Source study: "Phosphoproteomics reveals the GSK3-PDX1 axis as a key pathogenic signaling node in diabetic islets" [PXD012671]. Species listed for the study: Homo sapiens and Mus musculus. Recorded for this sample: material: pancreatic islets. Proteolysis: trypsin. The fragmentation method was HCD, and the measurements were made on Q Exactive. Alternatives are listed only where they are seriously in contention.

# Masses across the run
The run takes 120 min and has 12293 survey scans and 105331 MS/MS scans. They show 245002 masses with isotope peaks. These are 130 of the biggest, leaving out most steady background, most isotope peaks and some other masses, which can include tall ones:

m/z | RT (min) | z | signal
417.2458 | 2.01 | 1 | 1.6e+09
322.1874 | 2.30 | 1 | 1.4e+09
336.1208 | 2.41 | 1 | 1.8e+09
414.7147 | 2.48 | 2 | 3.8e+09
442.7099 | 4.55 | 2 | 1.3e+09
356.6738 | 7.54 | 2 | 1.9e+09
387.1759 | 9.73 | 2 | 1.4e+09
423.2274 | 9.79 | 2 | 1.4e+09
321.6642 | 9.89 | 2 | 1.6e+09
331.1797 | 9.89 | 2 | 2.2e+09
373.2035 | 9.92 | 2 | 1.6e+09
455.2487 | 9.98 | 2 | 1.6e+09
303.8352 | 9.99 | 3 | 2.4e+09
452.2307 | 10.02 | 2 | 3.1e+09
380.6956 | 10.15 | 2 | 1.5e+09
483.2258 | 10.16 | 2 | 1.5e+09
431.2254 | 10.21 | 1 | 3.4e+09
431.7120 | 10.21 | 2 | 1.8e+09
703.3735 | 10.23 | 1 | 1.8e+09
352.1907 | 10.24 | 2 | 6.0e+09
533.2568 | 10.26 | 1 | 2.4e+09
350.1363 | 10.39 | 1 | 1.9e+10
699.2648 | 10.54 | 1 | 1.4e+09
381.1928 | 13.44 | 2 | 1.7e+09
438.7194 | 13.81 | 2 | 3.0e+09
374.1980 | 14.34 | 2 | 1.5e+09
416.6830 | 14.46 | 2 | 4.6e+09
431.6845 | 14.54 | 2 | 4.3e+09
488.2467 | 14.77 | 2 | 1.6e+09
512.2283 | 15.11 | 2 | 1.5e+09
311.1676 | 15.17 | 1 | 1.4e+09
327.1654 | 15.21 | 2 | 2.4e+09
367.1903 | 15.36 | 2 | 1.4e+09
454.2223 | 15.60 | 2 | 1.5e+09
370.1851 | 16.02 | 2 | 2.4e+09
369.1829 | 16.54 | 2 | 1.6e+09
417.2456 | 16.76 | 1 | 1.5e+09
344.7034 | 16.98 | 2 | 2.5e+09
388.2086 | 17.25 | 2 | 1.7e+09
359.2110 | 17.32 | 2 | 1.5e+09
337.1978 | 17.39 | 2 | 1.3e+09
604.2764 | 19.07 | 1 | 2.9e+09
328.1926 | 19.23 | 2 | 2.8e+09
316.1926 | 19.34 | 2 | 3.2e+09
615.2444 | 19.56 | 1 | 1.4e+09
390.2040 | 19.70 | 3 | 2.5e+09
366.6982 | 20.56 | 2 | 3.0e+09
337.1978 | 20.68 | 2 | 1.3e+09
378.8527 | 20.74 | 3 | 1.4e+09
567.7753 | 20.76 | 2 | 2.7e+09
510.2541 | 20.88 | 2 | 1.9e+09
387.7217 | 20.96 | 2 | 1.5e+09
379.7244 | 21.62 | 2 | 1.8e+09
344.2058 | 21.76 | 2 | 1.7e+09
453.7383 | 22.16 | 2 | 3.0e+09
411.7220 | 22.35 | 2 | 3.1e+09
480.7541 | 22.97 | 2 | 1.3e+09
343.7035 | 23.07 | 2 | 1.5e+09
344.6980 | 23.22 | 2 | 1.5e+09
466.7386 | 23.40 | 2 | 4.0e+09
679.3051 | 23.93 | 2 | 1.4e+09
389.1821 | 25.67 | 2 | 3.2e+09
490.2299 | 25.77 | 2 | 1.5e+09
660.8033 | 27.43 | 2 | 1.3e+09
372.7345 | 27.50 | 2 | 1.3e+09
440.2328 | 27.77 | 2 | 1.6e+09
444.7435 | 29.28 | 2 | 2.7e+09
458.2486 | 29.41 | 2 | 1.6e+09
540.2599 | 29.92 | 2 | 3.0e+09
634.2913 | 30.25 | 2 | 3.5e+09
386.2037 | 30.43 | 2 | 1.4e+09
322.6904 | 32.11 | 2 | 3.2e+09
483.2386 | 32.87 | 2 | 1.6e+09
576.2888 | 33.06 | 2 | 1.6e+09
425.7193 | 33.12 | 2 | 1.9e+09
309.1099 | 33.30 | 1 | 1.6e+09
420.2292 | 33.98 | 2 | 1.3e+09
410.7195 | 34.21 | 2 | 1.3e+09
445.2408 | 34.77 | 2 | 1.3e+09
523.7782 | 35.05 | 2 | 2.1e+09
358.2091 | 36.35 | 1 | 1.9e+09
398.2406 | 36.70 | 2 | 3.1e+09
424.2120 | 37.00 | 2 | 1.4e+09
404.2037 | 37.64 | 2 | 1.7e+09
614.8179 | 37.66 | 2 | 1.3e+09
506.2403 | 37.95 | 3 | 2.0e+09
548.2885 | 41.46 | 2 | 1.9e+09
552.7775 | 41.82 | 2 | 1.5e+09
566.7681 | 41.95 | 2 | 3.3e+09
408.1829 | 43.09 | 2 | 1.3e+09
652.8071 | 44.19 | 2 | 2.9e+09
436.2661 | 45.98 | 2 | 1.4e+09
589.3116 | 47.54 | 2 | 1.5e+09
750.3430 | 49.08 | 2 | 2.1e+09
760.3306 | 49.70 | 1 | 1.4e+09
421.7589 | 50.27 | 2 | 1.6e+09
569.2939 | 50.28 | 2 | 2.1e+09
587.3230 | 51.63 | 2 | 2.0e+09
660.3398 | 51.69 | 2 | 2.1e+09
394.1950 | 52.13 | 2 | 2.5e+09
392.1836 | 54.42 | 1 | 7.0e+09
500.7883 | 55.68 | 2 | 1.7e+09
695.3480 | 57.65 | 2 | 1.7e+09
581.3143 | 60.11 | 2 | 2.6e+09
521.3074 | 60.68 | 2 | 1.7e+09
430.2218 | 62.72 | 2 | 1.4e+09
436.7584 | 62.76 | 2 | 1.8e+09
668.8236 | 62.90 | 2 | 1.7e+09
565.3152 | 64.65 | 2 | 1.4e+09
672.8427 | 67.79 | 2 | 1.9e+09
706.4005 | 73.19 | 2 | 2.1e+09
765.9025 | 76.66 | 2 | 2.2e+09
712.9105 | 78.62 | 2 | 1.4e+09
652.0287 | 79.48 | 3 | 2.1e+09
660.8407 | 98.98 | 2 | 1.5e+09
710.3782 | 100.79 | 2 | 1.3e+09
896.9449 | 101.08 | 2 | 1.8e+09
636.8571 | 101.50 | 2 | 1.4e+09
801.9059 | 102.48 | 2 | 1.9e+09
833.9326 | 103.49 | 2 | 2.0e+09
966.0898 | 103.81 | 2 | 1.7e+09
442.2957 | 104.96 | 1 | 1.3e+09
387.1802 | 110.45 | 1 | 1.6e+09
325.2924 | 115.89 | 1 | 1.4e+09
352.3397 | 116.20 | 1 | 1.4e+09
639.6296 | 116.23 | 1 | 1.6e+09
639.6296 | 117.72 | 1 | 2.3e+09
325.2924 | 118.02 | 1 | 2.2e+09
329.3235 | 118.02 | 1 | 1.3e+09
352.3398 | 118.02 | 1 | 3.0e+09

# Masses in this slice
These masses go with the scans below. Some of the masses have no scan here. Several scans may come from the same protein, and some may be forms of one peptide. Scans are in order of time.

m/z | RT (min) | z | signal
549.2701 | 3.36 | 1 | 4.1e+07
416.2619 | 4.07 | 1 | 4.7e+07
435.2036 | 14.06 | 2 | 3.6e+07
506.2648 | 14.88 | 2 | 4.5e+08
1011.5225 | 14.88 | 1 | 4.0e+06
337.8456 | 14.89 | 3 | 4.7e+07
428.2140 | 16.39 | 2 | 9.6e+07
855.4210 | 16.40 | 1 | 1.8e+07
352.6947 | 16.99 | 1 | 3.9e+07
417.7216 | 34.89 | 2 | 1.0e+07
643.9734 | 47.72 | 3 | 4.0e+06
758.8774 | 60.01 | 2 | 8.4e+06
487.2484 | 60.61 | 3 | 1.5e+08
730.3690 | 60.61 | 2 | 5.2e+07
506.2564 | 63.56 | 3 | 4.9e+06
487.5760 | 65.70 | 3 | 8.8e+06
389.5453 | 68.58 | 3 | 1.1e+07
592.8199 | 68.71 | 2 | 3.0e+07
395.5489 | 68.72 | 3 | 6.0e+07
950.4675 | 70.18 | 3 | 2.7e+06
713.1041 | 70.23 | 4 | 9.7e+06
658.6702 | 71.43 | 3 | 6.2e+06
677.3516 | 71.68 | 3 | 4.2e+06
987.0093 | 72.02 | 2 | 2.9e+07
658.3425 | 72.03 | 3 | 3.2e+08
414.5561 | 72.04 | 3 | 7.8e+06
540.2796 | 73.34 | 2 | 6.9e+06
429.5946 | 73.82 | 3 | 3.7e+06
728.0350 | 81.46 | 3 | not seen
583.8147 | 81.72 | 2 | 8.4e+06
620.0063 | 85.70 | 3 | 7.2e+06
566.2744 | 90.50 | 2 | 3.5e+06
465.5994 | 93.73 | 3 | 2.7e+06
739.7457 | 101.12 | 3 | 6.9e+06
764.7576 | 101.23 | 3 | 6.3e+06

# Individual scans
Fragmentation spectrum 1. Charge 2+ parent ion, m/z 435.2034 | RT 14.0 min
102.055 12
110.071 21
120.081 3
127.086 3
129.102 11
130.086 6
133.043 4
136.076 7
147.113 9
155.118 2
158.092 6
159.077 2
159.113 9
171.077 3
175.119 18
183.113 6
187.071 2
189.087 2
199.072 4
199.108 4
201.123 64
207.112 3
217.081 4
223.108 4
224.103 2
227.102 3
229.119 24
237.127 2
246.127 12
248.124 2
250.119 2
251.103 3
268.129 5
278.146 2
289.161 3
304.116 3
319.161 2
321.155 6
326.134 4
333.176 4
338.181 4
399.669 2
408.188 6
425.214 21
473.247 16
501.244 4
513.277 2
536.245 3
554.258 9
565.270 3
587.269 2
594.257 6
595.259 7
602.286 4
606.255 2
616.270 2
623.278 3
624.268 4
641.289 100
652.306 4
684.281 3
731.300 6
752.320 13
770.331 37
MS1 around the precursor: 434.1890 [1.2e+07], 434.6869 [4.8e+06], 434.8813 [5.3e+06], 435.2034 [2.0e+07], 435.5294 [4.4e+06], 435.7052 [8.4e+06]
Proposed peptide: VESESYR
Probability correct: 0.99
Annotated peaks: 641.289 is y(5) | 201.123 is a(2) | 770.331 is y(6) | 229.119 is b(2) | 425.214 is y(3) | 175.119 is y(1) | 752.320 is y(6)-18 | 102.055 is imm E | 554.258 is y(4) | 136.076 is imm Y | 321.155 is y(2)-17 | 158.092 is y(1)-17 | 408.188 is y(3)-17 | 217.081 is internal ES | 199.072 is internal ES-18 | 338.181 is y(2) | 223.108 is internal SY-28 | 624.268 is y(5)-17 | 251.103 is internal SY | 623.278 is y(5)-18 | 304.116 is internal SES | 536.245 is y(4)-18 | 189.087 is internal ES-28

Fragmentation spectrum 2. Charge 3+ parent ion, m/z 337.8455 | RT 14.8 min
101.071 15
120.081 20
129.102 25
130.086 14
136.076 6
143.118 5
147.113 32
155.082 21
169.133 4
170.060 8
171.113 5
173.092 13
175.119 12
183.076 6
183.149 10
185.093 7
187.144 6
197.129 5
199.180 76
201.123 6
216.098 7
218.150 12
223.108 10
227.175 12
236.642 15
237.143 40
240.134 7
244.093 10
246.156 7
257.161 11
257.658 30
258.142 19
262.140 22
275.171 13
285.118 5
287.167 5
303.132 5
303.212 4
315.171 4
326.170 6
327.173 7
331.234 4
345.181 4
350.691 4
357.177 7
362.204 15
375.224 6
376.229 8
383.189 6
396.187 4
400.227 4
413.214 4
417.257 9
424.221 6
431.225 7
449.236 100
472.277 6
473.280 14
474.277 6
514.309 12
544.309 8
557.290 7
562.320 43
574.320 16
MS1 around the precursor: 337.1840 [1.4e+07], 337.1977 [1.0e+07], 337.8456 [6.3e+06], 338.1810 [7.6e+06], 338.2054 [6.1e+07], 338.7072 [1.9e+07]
Proposed peptide: DPVADPNKR
Probability correct: 0.90
Annotated peaks: 257.658 is y(4)^2 | 175.119 is y(1) | 514.309 is y(4) | 417.257 is y(3) | 185.093 is a(2) | 383.189 is b(4) | 303.212 is y(2) | 400.227 is y(7)^2 | 350.691 is y(6)^2 | 315.171 is y(5)^2

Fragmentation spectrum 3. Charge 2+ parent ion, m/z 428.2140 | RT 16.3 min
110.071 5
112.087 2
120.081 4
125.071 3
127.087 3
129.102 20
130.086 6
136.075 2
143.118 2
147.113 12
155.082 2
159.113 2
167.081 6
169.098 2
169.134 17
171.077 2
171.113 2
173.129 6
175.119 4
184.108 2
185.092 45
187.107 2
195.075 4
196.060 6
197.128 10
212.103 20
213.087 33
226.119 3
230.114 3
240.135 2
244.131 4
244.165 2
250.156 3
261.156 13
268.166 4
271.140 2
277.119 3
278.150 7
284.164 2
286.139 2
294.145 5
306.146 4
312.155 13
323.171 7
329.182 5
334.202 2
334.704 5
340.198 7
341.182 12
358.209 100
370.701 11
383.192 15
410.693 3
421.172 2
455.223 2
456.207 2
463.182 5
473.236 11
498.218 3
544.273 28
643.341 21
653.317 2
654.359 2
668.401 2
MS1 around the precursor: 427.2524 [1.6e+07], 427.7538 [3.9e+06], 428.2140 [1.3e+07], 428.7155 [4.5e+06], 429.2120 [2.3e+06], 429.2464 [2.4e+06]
Relative to scan 2, the neutral mass is about 156.10 Da lighter. The peaks in common include that scan's b(4). Shifted by that mass: scan 2's y(2) to 147.113 (y(1) here), y(3) to 261.156 (y(2) here), y(4) to 358.209 (y(3) here).
Proposed peptide: DPVADPNK
Probability correct: 0.99
Annotated peaks: 358.209 is y(3) | 185.092 is a(2) | 213.087 is b(2) | 544.273 is y(5) | 643.341 is y(6) | 129.102 is y(1)-18 | 212.103 is internal PN | 169.134 is internal PV-28 | 383.192 is b(4) | 261.156 is y(2) | 312.155 is b(3) | 147.113 is y(1) | 341.182 is y(3)-17 | 370.701 is y(7)^2 | 473.236 is y(4) | 197.128 is internal PV | 340.198 is y(3)-18 | 130.086 is y(1)-17 | 294.145 is b(3)-18 | 195.075 is b(2)-18 | 268.166 is internal PVA | 244.131 is y(2)-17 | 498.218 is b(5) | 456.207 is y(4)-17 | 284.164 is a(3) | 184.108 is internal PN-28 | 286.139 is internal VAD | 455.223 is y(4)-18 | 171.113 is internal VA | 143.118 is internal VA-28

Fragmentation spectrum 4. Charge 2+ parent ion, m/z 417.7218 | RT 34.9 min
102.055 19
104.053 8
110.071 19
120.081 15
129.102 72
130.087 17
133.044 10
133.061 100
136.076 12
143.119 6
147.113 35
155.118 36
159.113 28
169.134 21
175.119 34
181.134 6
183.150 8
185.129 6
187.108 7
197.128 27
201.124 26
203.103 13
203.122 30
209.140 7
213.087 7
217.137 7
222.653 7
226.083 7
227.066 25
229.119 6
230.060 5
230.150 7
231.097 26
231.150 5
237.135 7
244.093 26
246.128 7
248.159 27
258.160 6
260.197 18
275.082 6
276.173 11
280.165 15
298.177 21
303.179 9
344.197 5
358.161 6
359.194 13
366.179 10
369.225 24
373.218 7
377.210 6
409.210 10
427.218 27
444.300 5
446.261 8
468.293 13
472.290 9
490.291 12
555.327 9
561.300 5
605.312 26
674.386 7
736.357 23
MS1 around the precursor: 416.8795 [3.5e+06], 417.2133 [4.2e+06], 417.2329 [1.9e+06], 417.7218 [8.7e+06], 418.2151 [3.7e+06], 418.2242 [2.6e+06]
Proposed peptide: KFPVTEN
Probability correct: 0.90
Annotated peaks: 133.061 is y(1) | 244.093 is y(2)-18 | 102.055 is imm E | 120.081 is imm F | 276.173 is b(2) | 409.210 is parent-17^2 | 472.290 is b(4) | 555.327 is b(5)-18 | 373.218 is b(3) | 258.160 is b(2)-18 | 444.300 is a(4)

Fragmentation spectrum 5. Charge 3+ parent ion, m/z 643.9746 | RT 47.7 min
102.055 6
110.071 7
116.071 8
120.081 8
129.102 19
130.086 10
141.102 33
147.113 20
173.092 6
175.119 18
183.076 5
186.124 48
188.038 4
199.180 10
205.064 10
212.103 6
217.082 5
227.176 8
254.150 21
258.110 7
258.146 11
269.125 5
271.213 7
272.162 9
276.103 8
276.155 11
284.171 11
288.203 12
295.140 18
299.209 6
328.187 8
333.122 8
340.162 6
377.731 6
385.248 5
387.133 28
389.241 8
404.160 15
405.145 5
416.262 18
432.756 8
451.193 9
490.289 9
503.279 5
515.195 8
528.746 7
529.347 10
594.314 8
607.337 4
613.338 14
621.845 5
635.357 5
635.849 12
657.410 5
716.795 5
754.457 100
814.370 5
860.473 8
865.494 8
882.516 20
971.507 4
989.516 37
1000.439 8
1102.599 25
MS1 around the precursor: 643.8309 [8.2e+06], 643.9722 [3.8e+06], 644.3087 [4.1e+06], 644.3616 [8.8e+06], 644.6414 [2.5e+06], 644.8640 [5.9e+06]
Proposed peptide: GTILISSEEGETEANN(+0.98)HK
Probability correct: 0.45
Could also be: GTILISSEEGETEAN(+0.98)NHK - 0.40; none of these - 0.15
Annotated peaks (first sequence): 254.150 is b(3)-18 | 147.113 is y(1) | 129.102 is y(1)-18 | 284.171 is y(2) | 130.086 is y(1)-17 | 272.162 is b(3) | 1000.439 is y(9) | 110.071 is imm H | 102.055 is imm E | 814.370 is y(7) | 716.795 is y(13)^2 | 385.248 is b(4)

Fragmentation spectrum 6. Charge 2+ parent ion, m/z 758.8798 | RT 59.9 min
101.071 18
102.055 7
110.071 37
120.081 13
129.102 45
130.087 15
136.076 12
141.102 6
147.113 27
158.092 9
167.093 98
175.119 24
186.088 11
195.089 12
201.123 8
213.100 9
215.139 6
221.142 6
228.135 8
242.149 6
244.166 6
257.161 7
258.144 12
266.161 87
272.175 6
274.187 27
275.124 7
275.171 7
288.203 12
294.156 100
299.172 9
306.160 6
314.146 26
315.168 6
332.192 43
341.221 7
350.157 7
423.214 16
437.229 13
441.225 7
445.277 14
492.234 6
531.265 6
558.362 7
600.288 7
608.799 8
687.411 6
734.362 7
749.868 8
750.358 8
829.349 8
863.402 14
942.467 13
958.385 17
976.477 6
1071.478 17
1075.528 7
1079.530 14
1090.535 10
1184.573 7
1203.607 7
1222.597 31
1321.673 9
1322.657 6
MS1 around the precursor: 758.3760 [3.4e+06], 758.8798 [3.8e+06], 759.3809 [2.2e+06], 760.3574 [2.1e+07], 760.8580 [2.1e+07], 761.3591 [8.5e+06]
Proposed peptide: NAQLNIELEAAHH(+57.02)
Probability correct: 0.70
Could also be: none of these - 0.30
Annotated peaks: 110.071 is imm H | 314.146 is b(3) | 101.071 is imm Q | 863.402 is y(7) | 1079.530 is b(10)-17 | 195.089 is y(1)-18 | 186.088 is b(2) | 1090.535 is y(9) | 158.092 is a(2) | 213.100 is y(1) | 750.358 is parent-17^2 | 749.868 is parent-18^2 | 350.157 is y(2) | 102.055 is imm E | 1203.607 is y(10) | 734.362 is y(6) | 492.234 is y(4) | 976.477 is y(8)

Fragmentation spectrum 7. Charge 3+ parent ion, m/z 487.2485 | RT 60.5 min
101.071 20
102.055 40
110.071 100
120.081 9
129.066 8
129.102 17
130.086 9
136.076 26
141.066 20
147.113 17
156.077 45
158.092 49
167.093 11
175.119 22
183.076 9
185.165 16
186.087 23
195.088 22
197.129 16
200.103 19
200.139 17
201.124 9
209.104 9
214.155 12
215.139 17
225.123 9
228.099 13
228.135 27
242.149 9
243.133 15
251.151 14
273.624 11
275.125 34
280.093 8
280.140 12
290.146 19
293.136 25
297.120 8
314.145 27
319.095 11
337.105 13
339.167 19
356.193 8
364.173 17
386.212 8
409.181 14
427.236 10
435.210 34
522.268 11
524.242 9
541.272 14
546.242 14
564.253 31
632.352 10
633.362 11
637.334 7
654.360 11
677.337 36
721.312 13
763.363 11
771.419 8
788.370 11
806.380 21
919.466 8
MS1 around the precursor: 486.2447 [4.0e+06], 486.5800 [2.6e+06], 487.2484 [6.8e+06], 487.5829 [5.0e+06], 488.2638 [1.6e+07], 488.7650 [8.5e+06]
Proposed peptide: NAQLNIELEAAHH
Probability correct: 0.99
Annotated peaks: 110.071 is imm H | 158.092 is a(2) | 156.077 is y(1) | 102.055 is imm E | 677.337 is y(6) | 435.210 is y(4) | 275.125 is y(2)-18 | 564.253 is y(5) | 314.145 is b(3) | 228.135 is internal LN | 293.136 is y(2) | 186.087 is b(2) | 806.380 is y(7) | 101.071 is imm Q | 200.103 is internal AQ | 215.139 is internal IE-28 | 364.173 is y(3) | 200.139 is internal LN-28 | 243.133 is internal IE | 546.242 is y(5)-18 | 409.181 is internal EAAH | 541.272 is b(5) | 280.140 is internal AAH | 214.155 is internal QL-28 | 654.360 is b(6) | 273.624 is y(5)-18^2 | 788.370 is y(7)-18 | 225.123 is internal IE-18 | 242.149 is internal QL | 524.242 is b(5)-17 | 209.104 is internal AH | 919.466 is y(8) | 297.120 is b(3)-17 | 356.193 is internal QLN | 637.334 is b(6)-17

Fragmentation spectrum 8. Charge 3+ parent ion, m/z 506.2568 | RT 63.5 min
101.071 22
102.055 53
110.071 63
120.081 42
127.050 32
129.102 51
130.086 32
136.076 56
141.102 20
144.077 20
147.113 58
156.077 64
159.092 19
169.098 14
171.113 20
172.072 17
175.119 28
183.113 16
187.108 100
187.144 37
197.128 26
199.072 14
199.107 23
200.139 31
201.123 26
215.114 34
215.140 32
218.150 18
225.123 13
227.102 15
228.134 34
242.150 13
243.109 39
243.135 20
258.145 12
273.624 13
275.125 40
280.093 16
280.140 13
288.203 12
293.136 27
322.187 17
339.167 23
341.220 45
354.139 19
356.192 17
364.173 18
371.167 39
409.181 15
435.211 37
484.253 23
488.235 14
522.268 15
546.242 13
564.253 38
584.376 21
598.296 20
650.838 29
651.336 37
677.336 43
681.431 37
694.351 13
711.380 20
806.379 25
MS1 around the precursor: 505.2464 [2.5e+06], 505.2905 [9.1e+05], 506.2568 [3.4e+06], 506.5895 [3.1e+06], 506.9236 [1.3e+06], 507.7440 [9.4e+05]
Against scan 7, this peptide measures about 57.02 Da heavier. The peaks in common include scan 7's y(1), y(2), y(3), y(4), y(5), y(6) and y(7). Shifted by that mass: scan 7's b(2) to 243.109, b(3) to 371.167, b(5) to 598.296, b(6) to 711.380.
Proposed peptide: (+57.02)-NAQLNIELEAAHH
Probability correct: 0.90
Annotated peaks: 156.077 is y(1) | 110.071 is imm H | 102.055 is imm E | 341.220 is internal LNI | 677.336 is y(6) | 275.125 is y(2)-18 | 243.109 is b(2) | 371.167 is b(3) | 564.253 is y(5) | 435.211 is y(4) | 215.114 is a(2) | 293.136 is y(2) | 806.379 is y(7) | 484.253 is b(4) | 101.071 is imm Q | 144.077 is a(1) | 598.296 is b(5) | 711.380 is b(6) | 354.139 is b(3)-17 | 364.173 is y(3) | 356.192 is internal QLN | 172.072 is b(1) | 409.181 is internal EAAH | 694.351 is b(6)-17 | 546.242 is y(5)-18 | 280.140 is internal AAH | 273.624 is y(5)-18^2

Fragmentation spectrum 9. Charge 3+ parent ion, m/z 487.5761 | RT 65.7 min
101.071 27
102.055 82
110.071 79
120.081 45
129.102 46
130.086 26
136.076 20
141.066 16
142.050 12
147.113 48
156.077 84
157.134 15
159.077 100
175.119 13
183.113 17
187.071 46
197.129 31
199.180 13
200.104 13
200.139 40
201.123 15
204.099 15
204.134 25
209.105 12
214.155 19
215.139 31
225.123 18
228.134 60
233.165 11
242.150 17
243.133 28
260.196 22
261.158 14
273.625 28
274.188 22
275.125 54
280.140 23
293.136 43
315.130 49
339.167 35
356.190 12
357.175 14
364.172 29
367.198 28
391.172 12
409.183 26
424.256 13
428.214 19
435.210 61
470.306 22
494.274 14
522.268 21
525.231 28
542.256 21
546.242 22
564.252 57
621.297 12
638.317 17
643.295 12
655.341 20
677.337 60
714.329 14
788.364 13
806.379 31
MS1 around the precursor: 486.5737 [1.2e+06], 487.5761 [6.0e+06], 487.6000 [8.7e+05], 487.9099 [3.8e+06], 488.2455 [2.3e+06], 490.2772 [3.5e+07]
Relative to scan 7, this peptide measures about 0.98 Da heavier. Shared peaks include that scan's y(1), y(2), y(3), y(4), y(5), y(6) and y(7). Moved by the same mass: scan 7's b(2) to 187.071, b(3) to 315.130, b(5) to 542.256, b(6) to 655.341.
Proposed peptide: N(+0.98)AQLNIELEAAHH
Probability correct: 0.98
Annotated peaks: 159.077 is a(2) | 156.077 is y(1) | 102.055 is imm E | 110.071 is imm H | 435.210 is y(4) | 228.134 is internal LN | 677.337 is y(6) | 564.252 is y(5) | 275.125 is y(2)-18 | 315.130 is b(3) | 187.071 is b(2) | 293.136 is y(2) | 200.139 is internal LN-28 | 339.167 is internal NIE-18 | 806.379 is y(7) | 215.139 is internal IE-28 | 364.172 is y(3) | 243.133 is internal IE | 525.231 is b(5)-17 | 273.625 is y(5)-18^2 | 101.071 is imm Q | 409.183 is internal EAAH | 280.140 is internal AAH | 546.242 is y(5)-18 | 542.256 is b(5) | 655.341 is b(6) | 214.155 is internal QL-28 | 428.214 is b(4) | 225.123 is internal IE-18 | 638.317 is b(6)-17 | 242.150 is internal QL | 357.175 is internal NIE | 788.364 is y(7)-18 | 200.104 is internal AQ | 209.105 is internal AH | 356.190 is internal QLN

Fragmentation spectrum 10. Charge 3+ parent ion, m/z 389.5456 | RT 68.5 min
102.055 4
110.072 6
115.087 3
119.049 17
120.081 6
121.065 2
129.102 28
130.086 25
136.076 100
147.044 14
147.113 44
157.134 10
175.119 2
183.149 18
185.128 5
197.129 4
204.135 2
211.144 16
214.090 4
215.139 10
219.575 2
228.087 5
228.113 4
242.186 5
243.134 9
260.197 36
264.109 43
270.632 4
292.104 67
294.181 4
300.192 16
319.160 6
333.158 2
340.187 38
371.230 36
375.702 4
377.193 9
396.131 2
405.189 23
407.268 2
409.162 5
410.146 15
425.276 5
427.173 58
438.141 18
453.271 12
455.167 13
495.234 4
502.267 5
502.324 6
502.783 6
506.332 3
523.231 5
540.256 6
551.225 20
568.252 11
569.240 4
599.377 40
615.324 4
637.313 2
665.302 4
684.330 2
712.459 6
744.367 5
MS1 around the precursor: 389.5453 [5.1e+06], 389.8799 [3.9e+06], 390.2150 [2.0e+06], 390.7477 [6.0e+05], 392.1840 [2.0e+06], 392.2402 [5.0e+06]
Proposed peptide: YD(-18.01)GHLPIEIK
Probability correct: 0.85
Could also be: none of these - 0.15
Annotated peaks: 136.076 is imm Y | 292.104 is internal D(-18.01)GH | 427.173 is a(4) | 147.113 is y(1) | 599.377 is y(5) | 340.187 is internal PIE | 371.230 is y(3)-18 | 260.197 is y(2) | 129.102 is y(1)-18 | 130.086 is y(1)-17 | 405.189 is internal D(-18.01)GHL | 300.192 is y(5)^2 | 455.167 is b(4) | 453.271 is internal LPIE | 568.252 is b(5) | 712.459 is y(6) | 540.256 is a(5) | 502.324 is y(4) | 110.072 is imm H | 242.186 is y(2)-18 | 228.087 is b(4)^2 | 102.055 is imm E | 665.302 is b(6) | 637.313 is a(6) | 333.158 is b(6)^2

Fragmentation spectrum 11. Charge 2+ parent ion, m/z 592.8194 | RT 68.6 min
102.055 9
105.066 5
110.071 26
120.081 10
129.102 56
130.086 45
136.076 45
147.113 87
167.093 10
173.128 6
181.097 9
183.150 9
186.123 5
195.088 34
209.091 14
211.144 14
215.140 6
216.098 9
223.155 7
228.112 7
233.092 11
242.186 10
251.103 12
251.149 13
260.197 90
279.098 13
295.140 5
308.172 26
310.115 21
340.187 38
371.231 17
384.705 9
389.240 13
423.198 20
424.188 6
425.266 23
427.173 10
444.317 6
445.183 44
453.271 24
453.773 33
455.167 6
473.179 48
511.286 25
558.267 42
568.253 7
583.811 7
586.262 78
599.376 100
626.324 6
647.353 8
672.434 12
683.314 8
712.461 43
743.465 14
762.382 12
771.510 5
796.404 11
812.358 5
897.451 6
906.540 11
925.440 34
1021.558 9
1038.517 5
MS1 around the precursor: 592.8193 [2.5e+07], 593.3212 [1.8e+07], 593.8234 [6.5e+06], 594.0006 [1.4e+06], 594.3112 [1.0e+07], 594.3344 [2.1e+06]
Relative to scan 10, the neutral mass is about 18.01 Da heavier. Recurring here: scan 10's y(1), y(2), y(5) and y(6). Moved by the same mass: scan 10's b(4) to 473.179, b(5) to 586.262, b(6) to 683.314.
Proposed peptide: YDGHLPIEIK
Probability correct: 0.99
Annotated peaks: 599.376 is y(5) | 260.197 is y(2) | 147.113 is y(1) | 586.262 is b(5) | 129.102 is y(1)-18 | 473.179 is b(4) | 130.086 is y(1)-17 | 136.076 is imm Y | 445.183 is a(4) | 712.461 is y(6) | 558.267 is a(5) | 340.187 is internal PIE | 195.088 is internal GH | 925.440 is b(8) | 453.773 is y(8)^2 | 308.172 is internal GHL | 110.071 is imm H | 511.286 is y(9)^2 | 453.271 is internal LPIE | 425.266 is y(7)^2 | 310.115 is internal DGH | 423.198 is internal DGHL | 371.231 is y(3)-18 | 211.144 is internal LP | 389.240 is y(3) | 279.098 is b(2) | 251.149 is internal HL | 251.103 is a(2) | 906.540 is y(8) | 796.404 is b(7) | 242.186 is y(2)-18 | 167.093 is internal GH-28 | 102.055 is imm E | 1021.558 is y(9) | 183.150 is internal LP-28 | 683.314 is b(6) | 583.811 is parent-18^2 | 223.155 is internal HL-28 | 568.253 is b(5)-18 | 897.451 is a(8) | 455.167 is b(4)-18 | 1038.517 is b(9)

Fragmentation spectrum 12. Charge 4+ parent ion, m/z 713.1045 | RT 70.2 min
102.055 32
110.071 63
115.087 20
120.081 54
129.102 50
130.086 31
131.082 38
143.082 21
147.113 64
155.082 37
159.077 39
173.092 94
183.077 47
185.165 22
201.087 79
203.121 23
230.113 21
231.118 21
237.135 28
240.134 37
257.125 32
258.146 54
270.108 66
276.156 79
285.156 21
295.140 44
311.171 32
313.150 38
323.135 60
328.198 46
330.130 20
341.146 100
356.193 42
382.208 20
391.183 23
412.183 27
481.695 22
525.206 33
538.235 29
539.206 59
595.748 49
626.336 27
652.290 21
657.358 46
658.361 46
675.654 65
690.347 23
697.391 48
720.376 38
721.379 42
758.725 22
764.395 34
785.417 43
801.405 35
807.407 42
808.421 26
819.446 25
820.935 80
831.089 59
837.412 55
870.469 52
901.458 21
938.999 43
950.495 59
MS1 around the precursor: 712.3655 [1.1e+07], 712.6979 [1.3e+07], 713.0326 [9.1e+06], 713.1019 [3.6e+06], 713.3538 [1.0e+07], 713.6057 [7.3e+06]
Proposed peptide: EASAAEEADVHVAVVVRPGNAGLTDDEK
Probability correct: 0.90
Annotated peaks: 341.146 is b(4)-18 | 173.092 is a(2) | 820.935 is y(16)^2 | 201.087 is b(2) | 276.156 is y(2) | 270.108 is b(3)-18 | 147.113 is y(1) | 110.071 is imm H | 831.089 is y(24)^3 | 258.146 is y(2)-18 | 870.469 is y(17)^2 | 129.102 is y(1)-18 | 183.077 is b(2)-18 | 938.999 is y(18)^2 | 785.417 is y(15)^2 | 807.407 is y(23)^3 | 356.193 is internal NAGL | 721.379 is y(21)^3 | 159.077 is internal AS | 131.082 is internal AS-28 | 155.082 is internal PG | 764.395 is y(22)^3 | 102.055 is a(1) | 130.086 is y(1)-17 | 237.135 is internal VH | 412.183 is b(5)-18 | 626.336 is y(18)^3 | 391.183 is y(3) | 143.082 is internal AA | 230.113 is internal ASA | 115.087 is internal AA-28 | 330.130 is internal AEE

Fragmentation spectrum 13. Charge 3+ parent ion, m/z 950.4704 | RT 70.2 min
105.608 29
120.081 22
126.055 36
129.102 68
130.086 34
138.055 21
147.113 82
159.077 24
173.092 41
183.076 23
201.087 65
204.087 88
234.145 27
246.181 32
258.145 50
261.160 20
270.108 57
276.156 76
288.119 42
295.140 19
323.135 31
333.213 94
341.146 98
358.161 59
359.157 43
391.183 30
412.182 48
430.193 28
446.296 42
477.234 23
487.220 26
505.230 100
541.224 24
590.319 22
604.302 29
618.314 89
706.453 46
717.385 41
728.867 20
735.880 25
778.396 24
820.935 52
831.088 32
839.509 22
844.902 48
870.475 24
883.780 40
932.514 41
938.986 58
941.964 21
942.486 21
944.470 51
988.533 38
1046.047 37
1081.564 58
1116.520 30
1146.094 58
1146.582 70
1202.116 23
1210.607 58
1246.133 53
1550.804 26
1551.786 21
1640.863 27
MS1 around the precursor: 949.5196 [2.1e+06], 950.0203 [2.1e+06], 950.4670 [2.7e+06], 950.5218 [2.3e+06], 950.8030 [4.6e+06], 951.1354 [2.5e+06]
The same neutral mass as scan 12, at another charge and at about the same time. Shared peaks include scan 12's b(2), y(1), y(2), y(3), y(16)^2 and y(17)^2.
Proposed peptide: EASAAEEADVHVAVVVRPGNAGLTDDEK
Probability correct: 0.99
Annotated peaks: 341.146 is b(4)-18 | 147.113 is y(1) | 276.156 is y(2) | 129.102 is y(1)-18 | 201.087 is b(2) | 1081.564 is y(21)^2 | 1146.094 is y(22)^2 | 1210.607 is y(23)^2 | 270.108 is b(3)-18 | 1246.133 is y(24)^2 | 820.935 is y(16)^2 | 258.145 is y(2)-18 | 412.182 is b(5)-18 | 359.157 is b(4) | 288.119 is b(3) | 173.092 is a(2) | 883.780 is y(26)^3 | 988.533 is y(19)^2 | 1046.047 is y(20)^2 | 130.086 is y(1)-17 | 1116.520 is y(11) | 391.183 is y(3) | 430.193 is b(5) | 1640.863 is y(16) | 735.880 is y(14)^2 | 159.077 is internal AS | 541.224 is b(6)-18 | 870.475 is y(17)^2 | 183.076 is b(2)-18

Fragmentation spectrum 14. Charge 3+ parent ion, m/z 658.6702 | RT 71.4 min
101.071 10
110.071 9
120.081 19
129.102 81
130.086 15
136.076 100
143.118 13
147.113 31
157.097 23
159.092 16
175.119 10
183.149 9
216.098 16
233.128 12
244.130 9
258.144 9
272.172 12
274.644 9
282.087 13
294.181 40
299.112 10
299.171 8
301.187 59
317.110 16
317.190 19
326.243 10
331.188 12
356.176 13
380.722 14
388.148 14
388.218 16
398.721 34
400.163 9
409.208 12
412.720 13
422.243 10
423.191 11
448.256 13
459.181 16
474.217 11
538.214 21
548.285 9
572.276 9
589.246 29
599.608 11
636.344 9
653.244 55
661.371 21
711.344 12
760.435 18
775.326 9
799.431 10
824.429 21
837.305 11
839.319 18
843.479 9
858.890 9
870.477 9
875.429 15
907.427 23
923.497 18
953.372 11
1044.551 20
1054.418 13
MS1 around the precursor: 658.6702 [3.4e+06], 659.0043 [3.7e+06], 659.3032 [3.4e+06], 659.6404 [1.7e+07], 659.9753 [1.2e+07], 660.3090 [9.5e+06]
Proposed peptide: GVSSQETAGIGASAHLVN(+0.98)FK
Probability correct: 0.80
Could also be: none of these - 0.20
Annotated peaks: 129.102 is a(2) | 294.181 is y(2) | 147.113 is y(1) | 157.097 is b(2) | 1044.551 is y(10) | 120.081 is imm F | 216.098 is internal GAS | 130.086 is y(1)-17 | 409.208 is y(3) | 101.071 is imm Q | 110.071 is imm H | 244.130 is b(3) | 299.171 is internal AGIG

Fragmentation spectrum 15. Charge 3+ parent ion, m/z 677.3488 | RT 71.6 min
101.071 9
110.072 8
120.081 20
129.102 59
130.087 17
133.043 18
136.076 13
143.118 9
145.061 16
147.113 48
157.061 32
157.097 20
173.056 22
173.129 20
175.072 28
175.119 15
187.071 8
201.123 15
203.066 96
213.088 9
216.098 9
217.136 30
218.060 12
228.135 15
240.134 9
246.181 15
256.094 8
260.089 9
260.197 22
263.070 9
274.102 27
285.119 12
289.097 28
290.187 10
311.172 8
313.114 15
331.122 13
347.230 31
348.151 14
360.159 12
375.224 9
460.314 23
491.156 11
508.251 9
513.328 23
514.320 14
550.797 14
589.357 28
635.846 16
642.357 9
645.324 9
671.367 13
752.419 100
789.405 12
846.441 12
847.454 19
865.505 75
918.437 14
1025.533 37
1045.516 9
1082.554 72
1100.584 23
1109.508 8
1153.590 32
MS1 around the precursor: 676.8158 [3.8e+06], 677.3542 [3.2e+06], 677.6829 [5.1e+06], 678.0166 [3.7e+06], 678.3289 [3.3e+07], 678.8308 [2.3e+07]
Proposed peptide: GVSSQETAGIGASAH(+57.02)LVNFK
Probability correct: 0.35
Could also be: none of these - 0.65
Annotated peaks: 129.102 is a(2) | 147.113 is y(1) | 1100.584 is y(10) | 120.081 is imm F | 157.097 is b(2) | 130.087 is y(1)-17 | 635.846 is y(12)^2 | 228.135 is internal GIG | 550.797 is y(10)^2 | 671.367 is y(13)^2 | 101.071 is imm Q | 216.098 is internal GAS | 110.072 is imm H

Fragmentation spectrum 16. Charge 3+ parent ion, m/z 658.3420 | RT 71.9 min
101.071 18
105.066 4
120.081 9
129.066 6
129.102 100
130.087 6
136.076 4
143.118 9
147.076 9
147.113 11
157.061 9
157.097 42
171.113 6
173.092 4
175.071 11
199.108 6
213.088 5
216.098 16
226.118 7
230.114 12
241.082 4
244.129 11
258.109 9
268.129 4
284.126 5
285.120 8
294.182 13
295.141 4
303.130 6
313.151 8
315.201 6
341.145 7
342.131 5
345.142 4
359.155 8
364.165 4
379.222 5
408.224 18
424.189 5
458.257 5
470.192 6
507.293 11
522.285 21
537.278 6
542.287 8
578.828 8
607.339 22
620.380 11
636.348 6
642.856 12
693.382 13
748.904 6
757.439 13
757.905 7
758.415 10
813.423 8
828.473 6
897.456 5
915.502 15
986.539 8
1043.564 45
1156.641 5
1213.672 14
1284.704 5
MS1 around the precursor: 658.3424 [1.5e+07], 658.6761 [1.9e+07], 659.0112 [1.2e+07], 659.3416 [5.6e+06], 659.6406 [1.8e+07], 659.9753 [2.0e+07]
Proposed peptide: GVSSQETAGIGASAHLVNFK
Probability correct: 0.99
Annotated peaks: 129.102 is a(2) | 1043.564 is y(10) | 157.097 is b(2) | 607.339 is y(12)^2 | 522.285 is y(10)^2 | 408.224 is y(3) | 101.071 is imm Q | 216.098 is internal SQ | 915.502 is y(8) | 1213.672 is y(12) | 294.182 is y(2) | 693.382 is y(14)^2 | 757.439 is y(6) | 642.856 is y(13)^2 | 230.114 is internal TAG | 175.071 is internal SS | 244.129 is b(3) | 147.113 is y(1) | 507.293 is y(4) | 620.380 is y(5) | 143.118 is internal GI-28 | 120.081 is imm F | 147.076 is internal SS-28 | 258.109 is internal QE | 157.061 is internal SS-18 | 813.423 is y(16)-17^2 | 285.120 is internal SSQ-18 | 578.828 is y(11)^2 | 359.155 is internal QET | 313.151 is b(4)-18 | 986.539 is y(9) | 226.118 is b(3)-18 | 341.145 is internal QET-18 | 757.905 is y(15)^2 | 129.066 is internal AG | 828.473 is y(7) | 748.904 is y(15)-18^2 | 171.113 is internal GI | 303.130 is internal SSQ | 130.087 is y(1)-17 | 379.222 is y(6)^2 | 1284.704 is y(13) | 1156.641 is y(11) | 458.257 is y(8)^2 | 345.142 is internal SQE | 173.092 is internal TA

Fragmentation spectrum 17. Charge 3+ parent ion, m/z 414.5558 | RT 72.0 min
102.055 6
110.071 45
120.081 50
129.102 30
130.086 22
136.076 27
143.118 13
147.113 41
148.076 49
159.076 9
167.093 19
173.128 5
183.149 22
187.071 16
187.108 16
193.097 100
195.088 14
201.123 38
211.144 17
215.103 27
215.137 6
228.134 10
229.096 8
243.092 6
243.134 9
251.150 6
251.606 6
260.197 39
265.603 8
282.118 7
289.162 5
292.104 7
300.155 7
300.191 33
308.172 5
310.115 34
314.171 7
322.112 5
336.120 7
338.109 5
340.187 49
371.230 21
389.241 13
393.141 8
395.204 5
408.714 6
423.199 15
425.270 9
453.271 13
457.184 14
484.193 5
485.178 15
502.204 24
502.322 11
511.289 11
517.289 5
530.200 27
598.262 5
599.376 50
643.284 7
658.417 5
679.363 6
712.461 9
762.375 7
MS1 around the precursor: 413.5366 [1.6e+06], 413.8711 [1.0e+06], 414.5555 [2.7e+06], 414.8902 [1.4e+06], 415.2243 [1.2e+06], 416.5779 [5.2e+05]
Relative to scan 11, this peptide measures about 57.02 Da heavier. Recurring here: that scan's y(1), y(2), y(3), y(5), y(6) and y(9)^2. Moved by the same mass: scan 11's b(2) to 336.120, b(4) to 530.200, b(5) to 643.284.
Proposed peptide: (+57.02)-YDGHLPIEIK
Probability correct: 0.90
Annotated peaks: 193.097 is a(1) | 599.376 is y(5) | 340.187 is internal PIE | 110.071 is imm H | 147.113 is y(1) | 260.197 is y(2) | 310.115 is internal DGH | 300.191 is y(5)^2 | 129.102 is y(1)-18 | 136.076 is imm Y | 530.200 is b(4) | 502.204 is a(4) | 130.086 is y(1)-17 | 183.149 is internal LP-28 | 371.230 is y(3)-18 | 167.093 is internal GH-28 | 211.144 is internal LP | 423.199 is internal DGHL | 195.088 is internal GH | 389.241 is y(3) | 453.271 is internal LPIE | 502.322 is y(4) | 511.289 is y(9)^2 | 712.461 is y(6) | 243.134 is internal IE | 265.603 is b(4)^2 | 393.141 is b(3) | 643.284 is b(5) | 336.120 is b(2) | 215.137 is internal IE-28 | 251.150 is internal HL | 102.055 is imm E | 308.172 is internal GHL

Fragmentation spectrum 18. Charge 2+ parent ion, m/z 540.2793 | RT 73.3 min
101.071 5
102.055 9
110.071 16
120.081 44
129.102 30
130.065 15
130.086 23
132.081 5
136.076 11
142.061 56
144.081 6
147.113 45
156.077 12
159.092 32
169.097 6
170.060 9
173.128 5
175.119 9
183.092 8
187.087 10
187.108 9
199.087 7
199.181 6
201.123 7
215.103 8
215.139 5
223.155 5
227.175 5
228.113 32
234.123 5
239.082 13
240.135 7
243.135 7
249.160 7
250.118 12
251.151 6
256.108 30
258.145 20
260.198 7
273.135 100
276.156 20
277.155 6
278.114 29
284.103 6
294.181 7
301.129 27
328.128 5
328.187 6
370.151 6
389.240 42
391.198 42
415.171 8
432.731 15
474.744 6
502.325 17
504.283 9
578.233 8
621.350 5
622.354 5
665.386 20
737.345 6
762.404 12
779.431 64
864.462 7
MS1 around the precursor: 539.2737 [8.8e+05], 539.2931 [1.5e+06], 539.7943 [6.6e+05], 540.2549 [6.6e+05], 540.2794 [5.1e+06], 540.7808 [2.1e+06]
Proposed peptide: (+57.02)-GWNYILEK
Probability correct: 0.65
Could also be: none of these - 0.35
Annotated peaks: 273.135 is a(2) | 779.431 is y(6) | 147.113 is y(1) | 389.240 is y(3) | 391.198 is internal NYI | 159.092 is imm W | 129.102 is y(1)-18 | 278.114 is internal NY | 301.129 is b(2) | 130.086 is y(1)-17 | 665.386 is y(5) | 258.145 is y(2)-18 | 276.156 is y(2) | 502.325 is y(4) | 250.118 is internal NY-28 | 762.404 is y(6)-17 | 136.076 is imm Y | 102.055 is imm E | 504.283 is internal NYIL | 415.171 is b(3) | 578.233 is b(4) | 243.135 is internal LE | 249.160 is internal YI-28 | 277.155 is internal YI | 199.181 is internal IL-28 | 474.744 is y(7)-17^2 | 215.139 is internal LE-28 | 227.175 is internal IL

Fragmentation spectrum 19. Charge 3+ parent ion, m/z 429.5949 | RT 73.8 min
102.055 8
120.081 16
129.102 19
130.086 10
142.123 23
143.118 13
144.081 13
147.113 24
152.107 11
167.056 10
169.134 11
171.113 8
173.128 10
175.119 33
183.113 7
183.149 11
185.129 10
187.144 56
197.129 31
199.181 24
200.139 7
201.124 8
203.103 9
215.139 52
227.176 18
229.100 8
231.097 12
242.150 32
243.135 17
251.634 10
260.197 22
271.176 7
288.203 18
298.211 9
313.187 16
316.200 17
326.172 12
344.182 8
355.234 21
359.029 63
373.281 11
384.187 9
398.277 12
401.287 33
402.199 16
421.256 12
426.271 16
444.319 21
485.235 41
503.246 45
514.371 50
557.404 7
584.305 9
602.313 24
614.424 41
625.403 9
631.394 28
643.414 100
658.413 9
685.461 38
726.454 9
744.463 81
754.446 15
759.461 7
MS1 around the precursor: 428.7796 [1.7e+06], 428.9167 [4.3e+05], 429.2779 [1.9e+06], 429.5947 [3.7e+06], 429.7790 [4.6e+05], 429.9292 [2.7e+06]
Proposed peptide: KGTDTVAGLALIK
Probability correct: 0.75
Could also be: KGTDTVAGIALIK - 0.25
Annotated peaks (first sequence): 187.144 is y(3)^2 | 503.246 is b(5) | 614.424 is y(6) | 485.235 is b(5)-18 | 685.461 is y(7) | 242.150 is internal AGL | 602.313 is b(6) | 147.113 is y(1) | 260.197 is y(2) | 444.319 is y(4) | 355.234 is internal GLAL | 129.102 is y(1)-18 | 313.187 is internal AGLA | 402.199 is b(4) | 373.281 is y(3) | 130.086 is y(1)-17 | 584.305 is b(6)-18 | 298.211 is internal LAL | 384.187 is b(4)-18 | 557.404 is y(5)

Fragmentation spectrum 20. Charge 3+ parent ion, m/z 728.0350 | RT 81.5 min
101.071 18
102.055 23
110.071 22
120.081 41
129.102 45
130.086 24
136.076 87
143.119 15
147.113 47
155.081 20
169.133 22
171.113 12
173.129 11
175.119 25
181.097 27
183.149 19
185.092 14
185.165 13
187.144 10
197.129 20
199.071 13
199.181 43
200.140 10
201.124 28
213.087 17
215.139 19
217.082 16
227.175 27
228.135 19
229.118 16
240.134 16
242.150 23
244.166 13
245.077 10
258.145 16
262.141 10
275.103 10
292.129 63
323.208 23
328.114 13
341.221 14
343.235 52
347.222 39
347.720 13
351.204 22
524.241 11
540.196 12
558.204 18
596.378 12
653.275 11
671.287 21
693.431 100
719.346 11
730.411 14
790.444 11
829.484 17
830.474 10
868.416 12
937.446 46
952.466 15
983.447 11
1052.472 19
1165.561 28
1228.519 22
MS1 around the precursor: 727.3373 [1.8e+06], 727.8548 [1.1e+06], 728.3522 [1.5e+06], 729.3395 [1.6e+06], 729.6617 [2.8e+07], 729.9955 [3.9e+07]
Proposed peptide: ESEETIIQTDEDVPGPVPVK
Probability correct: 0.90
Annotated peaks: 693.431 is y(7) | 343.235 is y(3) | 147.113 is y(1) | 129.102 is y(1)-18 | 347.222 is y(7)^2 | 130.086 is y(1)-17 | 102.055 is a(1) | 351.204 is internal VPGP | 671.287 is b(6)-18 | 101.071 is imm Q | 558.204 is b(5)-18 | 217.082 is b(2) | 328.114 is b(3)-18 | 199.071 is b(2)-18 | 596.378 is y(6)

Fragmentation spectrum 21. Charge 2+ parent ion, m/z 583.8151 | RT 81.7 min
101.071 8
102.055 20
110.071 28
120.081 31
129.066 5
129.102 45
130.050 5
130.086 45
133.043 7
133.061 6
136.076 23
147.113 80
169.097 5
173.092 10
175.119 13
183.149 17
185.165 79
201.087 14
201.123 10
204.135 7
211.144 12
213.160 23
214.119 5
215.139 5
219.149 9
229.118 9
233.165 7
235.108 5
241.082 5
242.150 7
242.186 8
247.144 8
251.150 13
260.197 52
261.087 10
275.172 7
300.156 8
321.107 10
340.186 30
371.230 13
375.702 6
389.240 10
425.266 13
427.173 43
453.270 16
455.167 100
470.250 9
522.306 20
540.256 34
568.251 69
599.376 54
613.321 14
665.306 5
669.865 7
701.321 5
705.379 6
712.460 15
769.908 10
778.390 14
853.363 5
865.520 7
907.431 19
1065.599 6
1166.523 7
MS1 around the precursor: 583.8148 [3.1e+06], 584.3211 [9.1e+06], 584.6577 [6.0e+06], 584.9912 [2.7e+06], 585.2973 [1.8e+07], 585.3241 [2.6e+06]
Same neutral mass as scan 10, in a different charge state, but 13 min later. Recurring here: that scan's b(4), b(5), b(6), y(1), y(2), y(5) and y(6).
Proposed peptide: YD(-18.01)GHLPIEIK
Probability correct: 0.85
Could also be: none of these - 0.15
Annotated peaks: 455.167 is b(4) | 147.113 is y(1) | 568.251 is b(5) | 599.376 is y(5) | 260.197 is y(2) | 129.102 is y(1)-18 | 130.086 is y(1)-17 | 427.173 is a(4) | 540.256 is a(5) | 340.186 is internal PIE | 110.071 is imm H | 136.076 is imm Y | 102.055 is imm E | 907.431 is b(8) | 183.149 is internal LP-28 | 453.270 is internal LPIE | 712.460 is y(6) | 778.390 is b(7) | 425.266 is y(7)^2 | 251.150 is internal HL | 371.230 is y(3)-18 | 211.144 is internal LP | 261.087 is b(2) | 389.240 is y(3) | 242.186 is y(2)-18 | 665.306 is b(6)

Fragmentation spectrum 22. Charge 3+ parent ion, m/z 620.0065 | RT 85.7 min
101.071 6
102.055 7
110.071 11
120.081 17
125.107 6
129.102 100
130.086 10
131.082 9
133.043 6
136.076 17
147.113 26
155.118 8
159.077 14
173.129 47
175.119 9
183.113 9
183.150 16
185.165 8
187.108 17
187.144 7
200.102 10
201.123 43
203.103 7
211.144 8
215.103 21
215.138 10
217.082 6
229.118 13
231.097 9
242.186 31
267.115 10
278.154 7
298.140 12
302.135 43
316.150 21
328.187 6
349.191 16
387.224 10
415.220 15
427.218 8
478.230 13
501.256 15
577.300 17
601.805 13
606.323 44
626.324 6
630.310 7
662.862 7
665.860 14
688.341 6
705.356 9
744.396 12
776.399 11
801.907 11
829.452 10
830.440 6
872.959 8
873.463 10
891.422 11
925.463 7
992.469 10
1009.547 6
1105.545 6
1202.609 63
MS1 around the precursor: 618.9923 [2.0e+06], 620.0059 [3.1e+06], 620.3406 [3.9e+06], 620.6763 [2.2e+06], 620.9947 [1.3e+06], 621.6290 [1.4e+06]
Proposed peptide: LSDVLKPLTDAQVEAMK
Probability correct: 0.99
Annotated peaks: 129.102 is y(1)-18 | 1202.609 is y(11) | 173.129 is a(2) | 201.123 is b(2) | 302.135 is internal SDV | 242.186 is internal LK | 147.113 is y(1) | 316.150 is b(3) | 215.103 is internal DV | 577.300 is y(5) | 187.108 is internal DV-28 | 183.150 is internal PL-28 | 349.191 is y(3) | 415.220 is b(4) | 665.860 is y(12)^2 | 601.805 is y(11)^2 | 229.118 is internal VE | 478.230 is y(4) | 298.140 is b(3)-18 | 776.399 is y(7) | 891.422 is y(8) | 387.224 is a(4) | 130.086 is y(1)-17 | 829.452 is y(15)^2 | 873.463 is y(16)^2+i | 992.469 is y(9) | 200.102 is internal AQ | 215.138 is internal LT | 183.113 is b(2)-18 | 705.356 is y(6) | 427.218 is internal PLTD | 872.959 is y(16)^2 | 211.144 is internal PL | 187.144 is internal LT-28 | 278.154 is y(2) | 102.055 is imm E | 328.187 is internal DVL | 688.341 is y(6)-17 | 217.082 is internal TD | 1105.545 is y(10) | 101.071 is imm Q

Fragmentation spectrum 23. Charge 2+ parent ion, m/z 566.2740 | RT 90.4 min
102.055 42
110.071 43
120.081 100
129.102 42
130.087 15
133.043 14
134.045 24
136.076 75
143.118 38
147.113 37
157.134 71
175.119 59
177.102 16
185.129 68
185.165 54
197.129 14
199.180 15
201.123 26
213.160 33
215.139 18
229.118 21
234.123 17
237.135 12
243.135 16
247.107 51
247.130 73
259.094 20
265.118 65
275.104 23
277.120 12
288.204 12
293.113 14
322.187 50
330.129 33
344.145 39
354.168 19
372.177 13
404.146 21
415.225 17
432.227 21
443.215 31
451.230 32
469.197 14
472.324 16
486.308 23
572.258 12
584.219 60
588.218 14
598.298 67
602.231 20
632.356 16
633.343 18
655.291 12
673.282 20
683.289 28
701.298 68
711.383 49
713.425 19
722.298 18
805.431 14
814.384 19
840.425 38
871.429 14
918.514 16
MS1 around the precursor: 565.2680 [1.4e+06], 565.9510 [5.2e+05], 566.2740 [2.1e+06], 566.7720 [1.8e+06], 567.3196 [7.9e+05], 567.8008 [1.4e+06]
Proposed peptide: EELDDVIALD
Probability correct: 0.99
Annotated peaks: 247.130 is y(2) | 701.298 is b(6) | 584.219 is b(5)-18 | 102.055 is a(1) | 344.145 is internal LDD | 330.129 is internal DDV | 443.215 is internal LDDV | 683.289 is b(6)-18 | 134.045 is y(1) | 229.118 is y(2)-18 | 602.231 is b(5) | 259.094 is b(2) | 354.168 is b(3)-18 | 814.384 is b(7) | 469.197 is b(4)-18 | 372.177 is b(3)

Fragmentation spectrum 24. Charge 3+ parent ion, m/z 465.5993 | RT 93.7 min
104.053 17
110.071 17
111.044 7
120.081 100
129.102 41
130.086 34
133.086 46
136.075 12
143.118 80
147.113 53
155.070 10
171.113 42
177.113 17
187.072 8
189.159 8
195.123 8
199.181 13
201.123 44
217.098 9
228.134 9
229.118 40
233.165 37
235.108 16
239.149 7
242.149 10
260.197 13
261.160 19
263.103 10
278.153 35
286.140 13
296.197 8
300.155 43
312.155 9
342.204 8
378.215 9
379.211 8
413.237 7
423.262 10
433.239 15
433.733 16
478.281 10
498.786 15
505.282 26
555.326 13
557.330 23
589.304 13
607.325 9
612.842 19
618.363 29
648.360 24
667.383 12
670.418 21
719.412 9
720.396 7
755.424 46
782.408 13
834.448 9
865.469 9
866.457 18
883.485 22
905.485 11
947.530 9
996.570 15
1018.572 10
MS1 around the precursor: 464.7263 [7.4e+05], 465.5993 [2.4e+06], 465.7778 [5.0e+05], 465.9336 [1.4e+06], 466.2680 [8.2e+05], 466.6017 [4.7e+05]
Proposed peptide: VADLLQHINLMK
Probability correct: 0.99
Annotated peaks: 143.118 is a(2) | 147.113 is y(1) | 755.424 is y(6) | 201.123 is internal DL-28 | 300.155 is internal ADL | 171.113 is b(2) | 129.102 is y(1)-18 | 229.118 is internal DL | 278.153 is y(2) | 130.086 is y(1)-17 | 618.363 is y(5) | 505.282 is y(4) | 648.360 is y(11)^2 | 883.485 is y(7) | 612.842 is y(10)^2 | 866.457 is y(7)-17 | 104.053 is imm M | 110.071 is imm H | 433.733 is y(7)-17^2 | 498.786 is y(8)^2 | 996.570 is y(8) | 286.140 is b(3) | 555.326 is y(9)^2 | 478.281 is internal HINL | 242.149 is internal LQ | 378.215 is y(6)^2 | 228.134 is internal IN | 379.211 is internal LQH | 342.204 is internal DLL | 187.072 is internal AD | 413.237 is internal ADLL

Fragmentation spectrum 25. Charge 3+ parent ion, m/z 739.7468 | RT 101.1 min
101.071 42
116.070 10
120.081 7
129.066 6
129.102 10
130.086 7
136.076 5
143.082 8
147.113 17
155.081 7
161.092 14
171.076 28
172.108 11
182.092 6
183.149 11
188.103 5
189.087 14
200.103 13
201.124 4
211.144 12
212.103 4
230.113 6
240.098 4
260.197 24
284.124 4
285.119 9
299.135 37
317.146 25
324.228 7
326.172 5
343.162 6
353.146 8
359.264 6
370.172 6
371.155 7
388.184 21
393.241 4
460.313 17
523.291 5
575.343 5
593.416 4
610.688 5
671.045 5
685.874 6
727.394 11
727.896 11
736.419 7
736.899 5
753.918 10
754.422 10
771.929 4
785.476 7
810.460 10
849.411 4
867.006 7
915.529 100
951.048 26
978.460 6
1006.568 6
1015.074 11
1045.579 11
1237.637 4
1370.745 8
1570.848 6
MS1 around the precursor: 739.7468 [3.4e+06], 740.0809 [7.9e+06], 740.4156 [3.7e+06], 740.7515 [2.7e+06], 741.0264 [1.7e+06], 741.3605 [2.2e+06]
Proposed peptide: STQAPLIIRPD(-18.01)SGNPLDTVLK
Probability correct: 0.65
Could also be: STQAPLIIRPDS(-18.01)GNPLDTVLK - 0.20; none of these - 0.15
Annotated peaks (first sequence): 915.529 is y(17)^2 | 101.071 is imm Q | 299.135 is b(3)-18 | 171.076 is b(2)-18 | 951.048 is y(18)^2 | 317.146 is b(3) | 260.197 is y(2) | 388.184 is b(4) | 460.313 is y(4) | 147.113 is y(1) | 189.087 is b(2) | 161.092 is a(2) | 200.103 is internal QA | 211.144 is internal PL | 1015.074 is y(19)^2 | 183.149 is internal PL-28 | 172.108 is internal QA-28 | 810.460 is y(15)^2 | 754.422 is y(14)^2+i | 753.918 is y(14)^2 | 129.102 is y(1)-18 | 867.006 is y(16)^2 | 785.476 is y(7) | 371.155 is b(4)-17 | 324.228 is internal PLI | 130.086 is y(1)-17 | 370.172 is b(4)-18 | 1006.568 is y(19)-17^2 | 359.264 is y(3) | 230.113 is internal TQ | 575.343 is y(5) | 326.172 is internal PLD | 201.124 is internal TV | 212.103 is internal NP | 393.241 is y(7)^2 | 593.416 is internal PLIIR | 1237.637 is y(12)

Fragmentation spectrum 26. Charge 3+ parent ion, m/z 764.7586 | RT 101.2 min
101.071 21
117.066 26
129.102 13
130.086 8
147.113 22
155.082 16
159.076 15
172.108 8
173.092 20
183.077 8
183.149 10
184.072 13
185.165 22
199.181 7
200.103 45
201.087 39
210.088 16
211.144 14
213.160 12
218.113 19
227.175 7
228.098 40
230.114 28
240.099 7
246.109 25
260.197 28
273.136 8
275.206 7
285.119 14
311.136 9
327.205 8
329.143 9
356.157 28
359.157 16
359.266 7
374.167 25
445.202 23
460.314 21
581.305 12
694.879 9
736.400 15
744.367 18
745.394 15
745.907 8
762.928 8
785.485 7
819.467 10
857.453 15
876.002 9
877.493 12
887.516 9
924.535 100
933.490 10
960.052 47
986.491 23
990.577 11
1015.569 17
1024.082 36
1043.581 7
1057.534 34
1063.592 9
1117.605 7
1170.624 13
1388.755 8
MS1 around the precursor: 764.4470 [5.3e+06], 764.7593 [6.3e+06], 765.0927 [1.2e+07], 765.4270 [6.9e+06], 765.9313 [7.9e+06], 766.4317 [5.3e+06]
Proposed peptide: (+57.02)-STQAPLIIRPDSGNPLDTVLK
Probability correct: 0.70
Could also be: none of these - 0.30
Annotated peaks: 924.535 is y(17)^2 | 960.052 is y(18)^2 | 200.103 is internal QA | 228.098 is b(2)-18 | 1024.082 is y(19)^2 | 356.157 is b(3)-18 | 230.114 is internal TQ | 260.197 is y(2) | 117.066 is a(1) | 246.109 is b(2) | 374.167 is b(3) | 445.202 is b(4) | 185.165 is internal VL-28 | 147.113 is y(1) | 101.071 is imm Q | 460.314 is y(4) | 218.113 is a(2) | 1015.569 is y(19)-17^2 | 745.394 is b(14)-18^2 | 211.144 is internal PL | 129.102 is y(1)-18 | 213.160 is internal VL | 819.467 is y(15)^2 | 183.149 is internal PL-28 | 876.002 is y(16)^2 | 762.928 is y(14)^2 | 130.086 is y(1)-17 | 172.108 is internal QA-28 | 1043.581 is y(10) | 199.181 is internal LI-28 | 227.175 is internal LI | 359.266 is y(3)

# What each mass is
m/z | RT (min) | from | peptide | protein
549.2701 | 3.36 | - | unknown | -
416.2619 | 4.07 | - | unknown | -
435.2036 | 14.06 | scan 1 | VESESYR | ENOPH1
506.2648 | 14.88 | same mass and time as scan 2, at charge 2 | DPVADPNKR | NAMPT
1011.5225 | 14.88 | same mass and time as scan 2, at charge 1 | DPVADPNKR | NAMPT
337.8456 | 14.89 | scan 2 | DPVADPNKR | NAMPT
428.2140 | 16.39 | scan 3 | DPVADPNK | NAMPT
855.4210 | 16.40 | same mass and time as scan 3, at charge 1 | DPVADPNK | NAMPT
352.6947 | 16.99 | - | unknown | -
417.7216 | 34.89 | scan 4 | KFPVTEN | NAMPT
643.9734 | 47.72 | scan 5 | GTILISSEEGETEANN(+0.98)HK (site uncertain) | UBA2
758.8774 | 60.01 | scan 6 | NAQLNIELEAAHH(+57.02) (uncertain) | NAMPT, if the peptide is right
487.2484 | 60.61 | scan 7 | NAQLNIELEAAHH | NAMPT
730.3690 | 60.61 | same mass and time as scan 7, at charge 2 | NAQLNIELEAAHH | NAMPT
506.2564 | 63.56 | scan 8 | (+57.02)-NAQLNIELEAAHH | NAMPT
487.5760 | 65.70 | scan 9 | N(+0.98)AQLNIELEAAHH | NAMPT
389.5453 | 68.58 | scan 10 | YD(-18.01)GHLPIEIK | NAMPT
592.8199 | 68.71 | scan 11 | YDGHLPIEIK | NAMPT
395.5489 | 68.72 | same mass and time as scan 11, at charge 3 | YDGHLPIEIK | NAMPT
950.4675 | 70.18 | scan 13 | EASAAEEADVHVAVVVRPGNAGLTDDEK | ENOPH1
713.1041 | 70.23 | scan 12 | EASAAEEADVHVAVVVRPGNAGLTDDEK | ENOPH1
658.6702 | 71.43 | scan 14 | GVSSQETAGIGASAHLVN(+0.98)FK (uncertain) | NAMPT, if the peptide is right
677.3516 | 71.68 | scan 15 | GVSSQETAGIGASAH(+57.02)LVNFK (only a guess) | NAMPT, if the peptide is right
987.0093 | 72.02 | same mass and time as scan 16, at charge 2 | GVSSQETAGIGASAHLVNFK | NAMPT
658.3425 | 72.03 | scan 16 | GVSSQETAGIGASAHLVNFK | NAMPT
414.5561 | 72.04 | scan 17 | (+57.02)-YDGHLPIEIK | NAMPT
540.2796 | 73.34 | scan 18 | (+57.02)-GWNYILEK (uncertain) | NAMPT, if the peptide is right
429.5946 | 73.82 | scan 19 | KGTDTVAGLALIK (I or L uncertain) | NAMPT
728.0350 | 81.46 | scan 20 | ESEETIIQTDEDVPGPVPVK | PTPRK
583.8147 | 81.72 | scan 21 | YD(-18.01)GHLPIEIK | NAMPT
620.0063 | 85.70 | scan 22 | LSDVLKPLTDAQVEAMK | SYMPK
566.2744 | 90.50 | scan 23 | EELDDVIALD | UBA2
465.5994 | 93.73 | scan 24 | VADLLQHINLMK | PTPRK
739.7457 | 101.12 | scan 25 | STQAPLIIRPD(-18.01)SGNPLDTVLK (site uncertain) | NAMPT
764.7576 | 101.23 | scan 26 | (+57.02)-STQAPLIIRPDSGNPLDTVLK (uncertain) | NAMPT, if the peptide is right

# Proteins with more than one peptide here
- Scans 1, 12 and 13: 2 peptides of Enolase-phosphatase E1 (ENOPH1, Q9UHY7). These scans cover residues 188-194 and 216-243 of its 261 residues.
- Scans 2, 3, 4, 7, 8, 9, 10, 11, 16, 17, 19, 21 and 25: 8 peptides of Nicotinamide phosphoribosyltransferase (NAMPT, P43490). These scans cover residues 108-117, 197-228, 303-323, 331-337, 416-424 and 479-491 of its 491 residues. Scans 6, 14, 15, 18 and 26 may belong here too.
- Scans 5 and 23: 2 peptides of SUMO-activating enzyme subunit 2 (UBA2, Q9UBT2). These scans cover residues 487-504 and 631-640 of its 640 residues.
- Scans 20 and 24: 2 peptides of Receptor-type tyrosine-protein phosphatase kappa (PTPRK, Q15262). These scans cover residues 477-496 and 869-880 of its 1439 residues.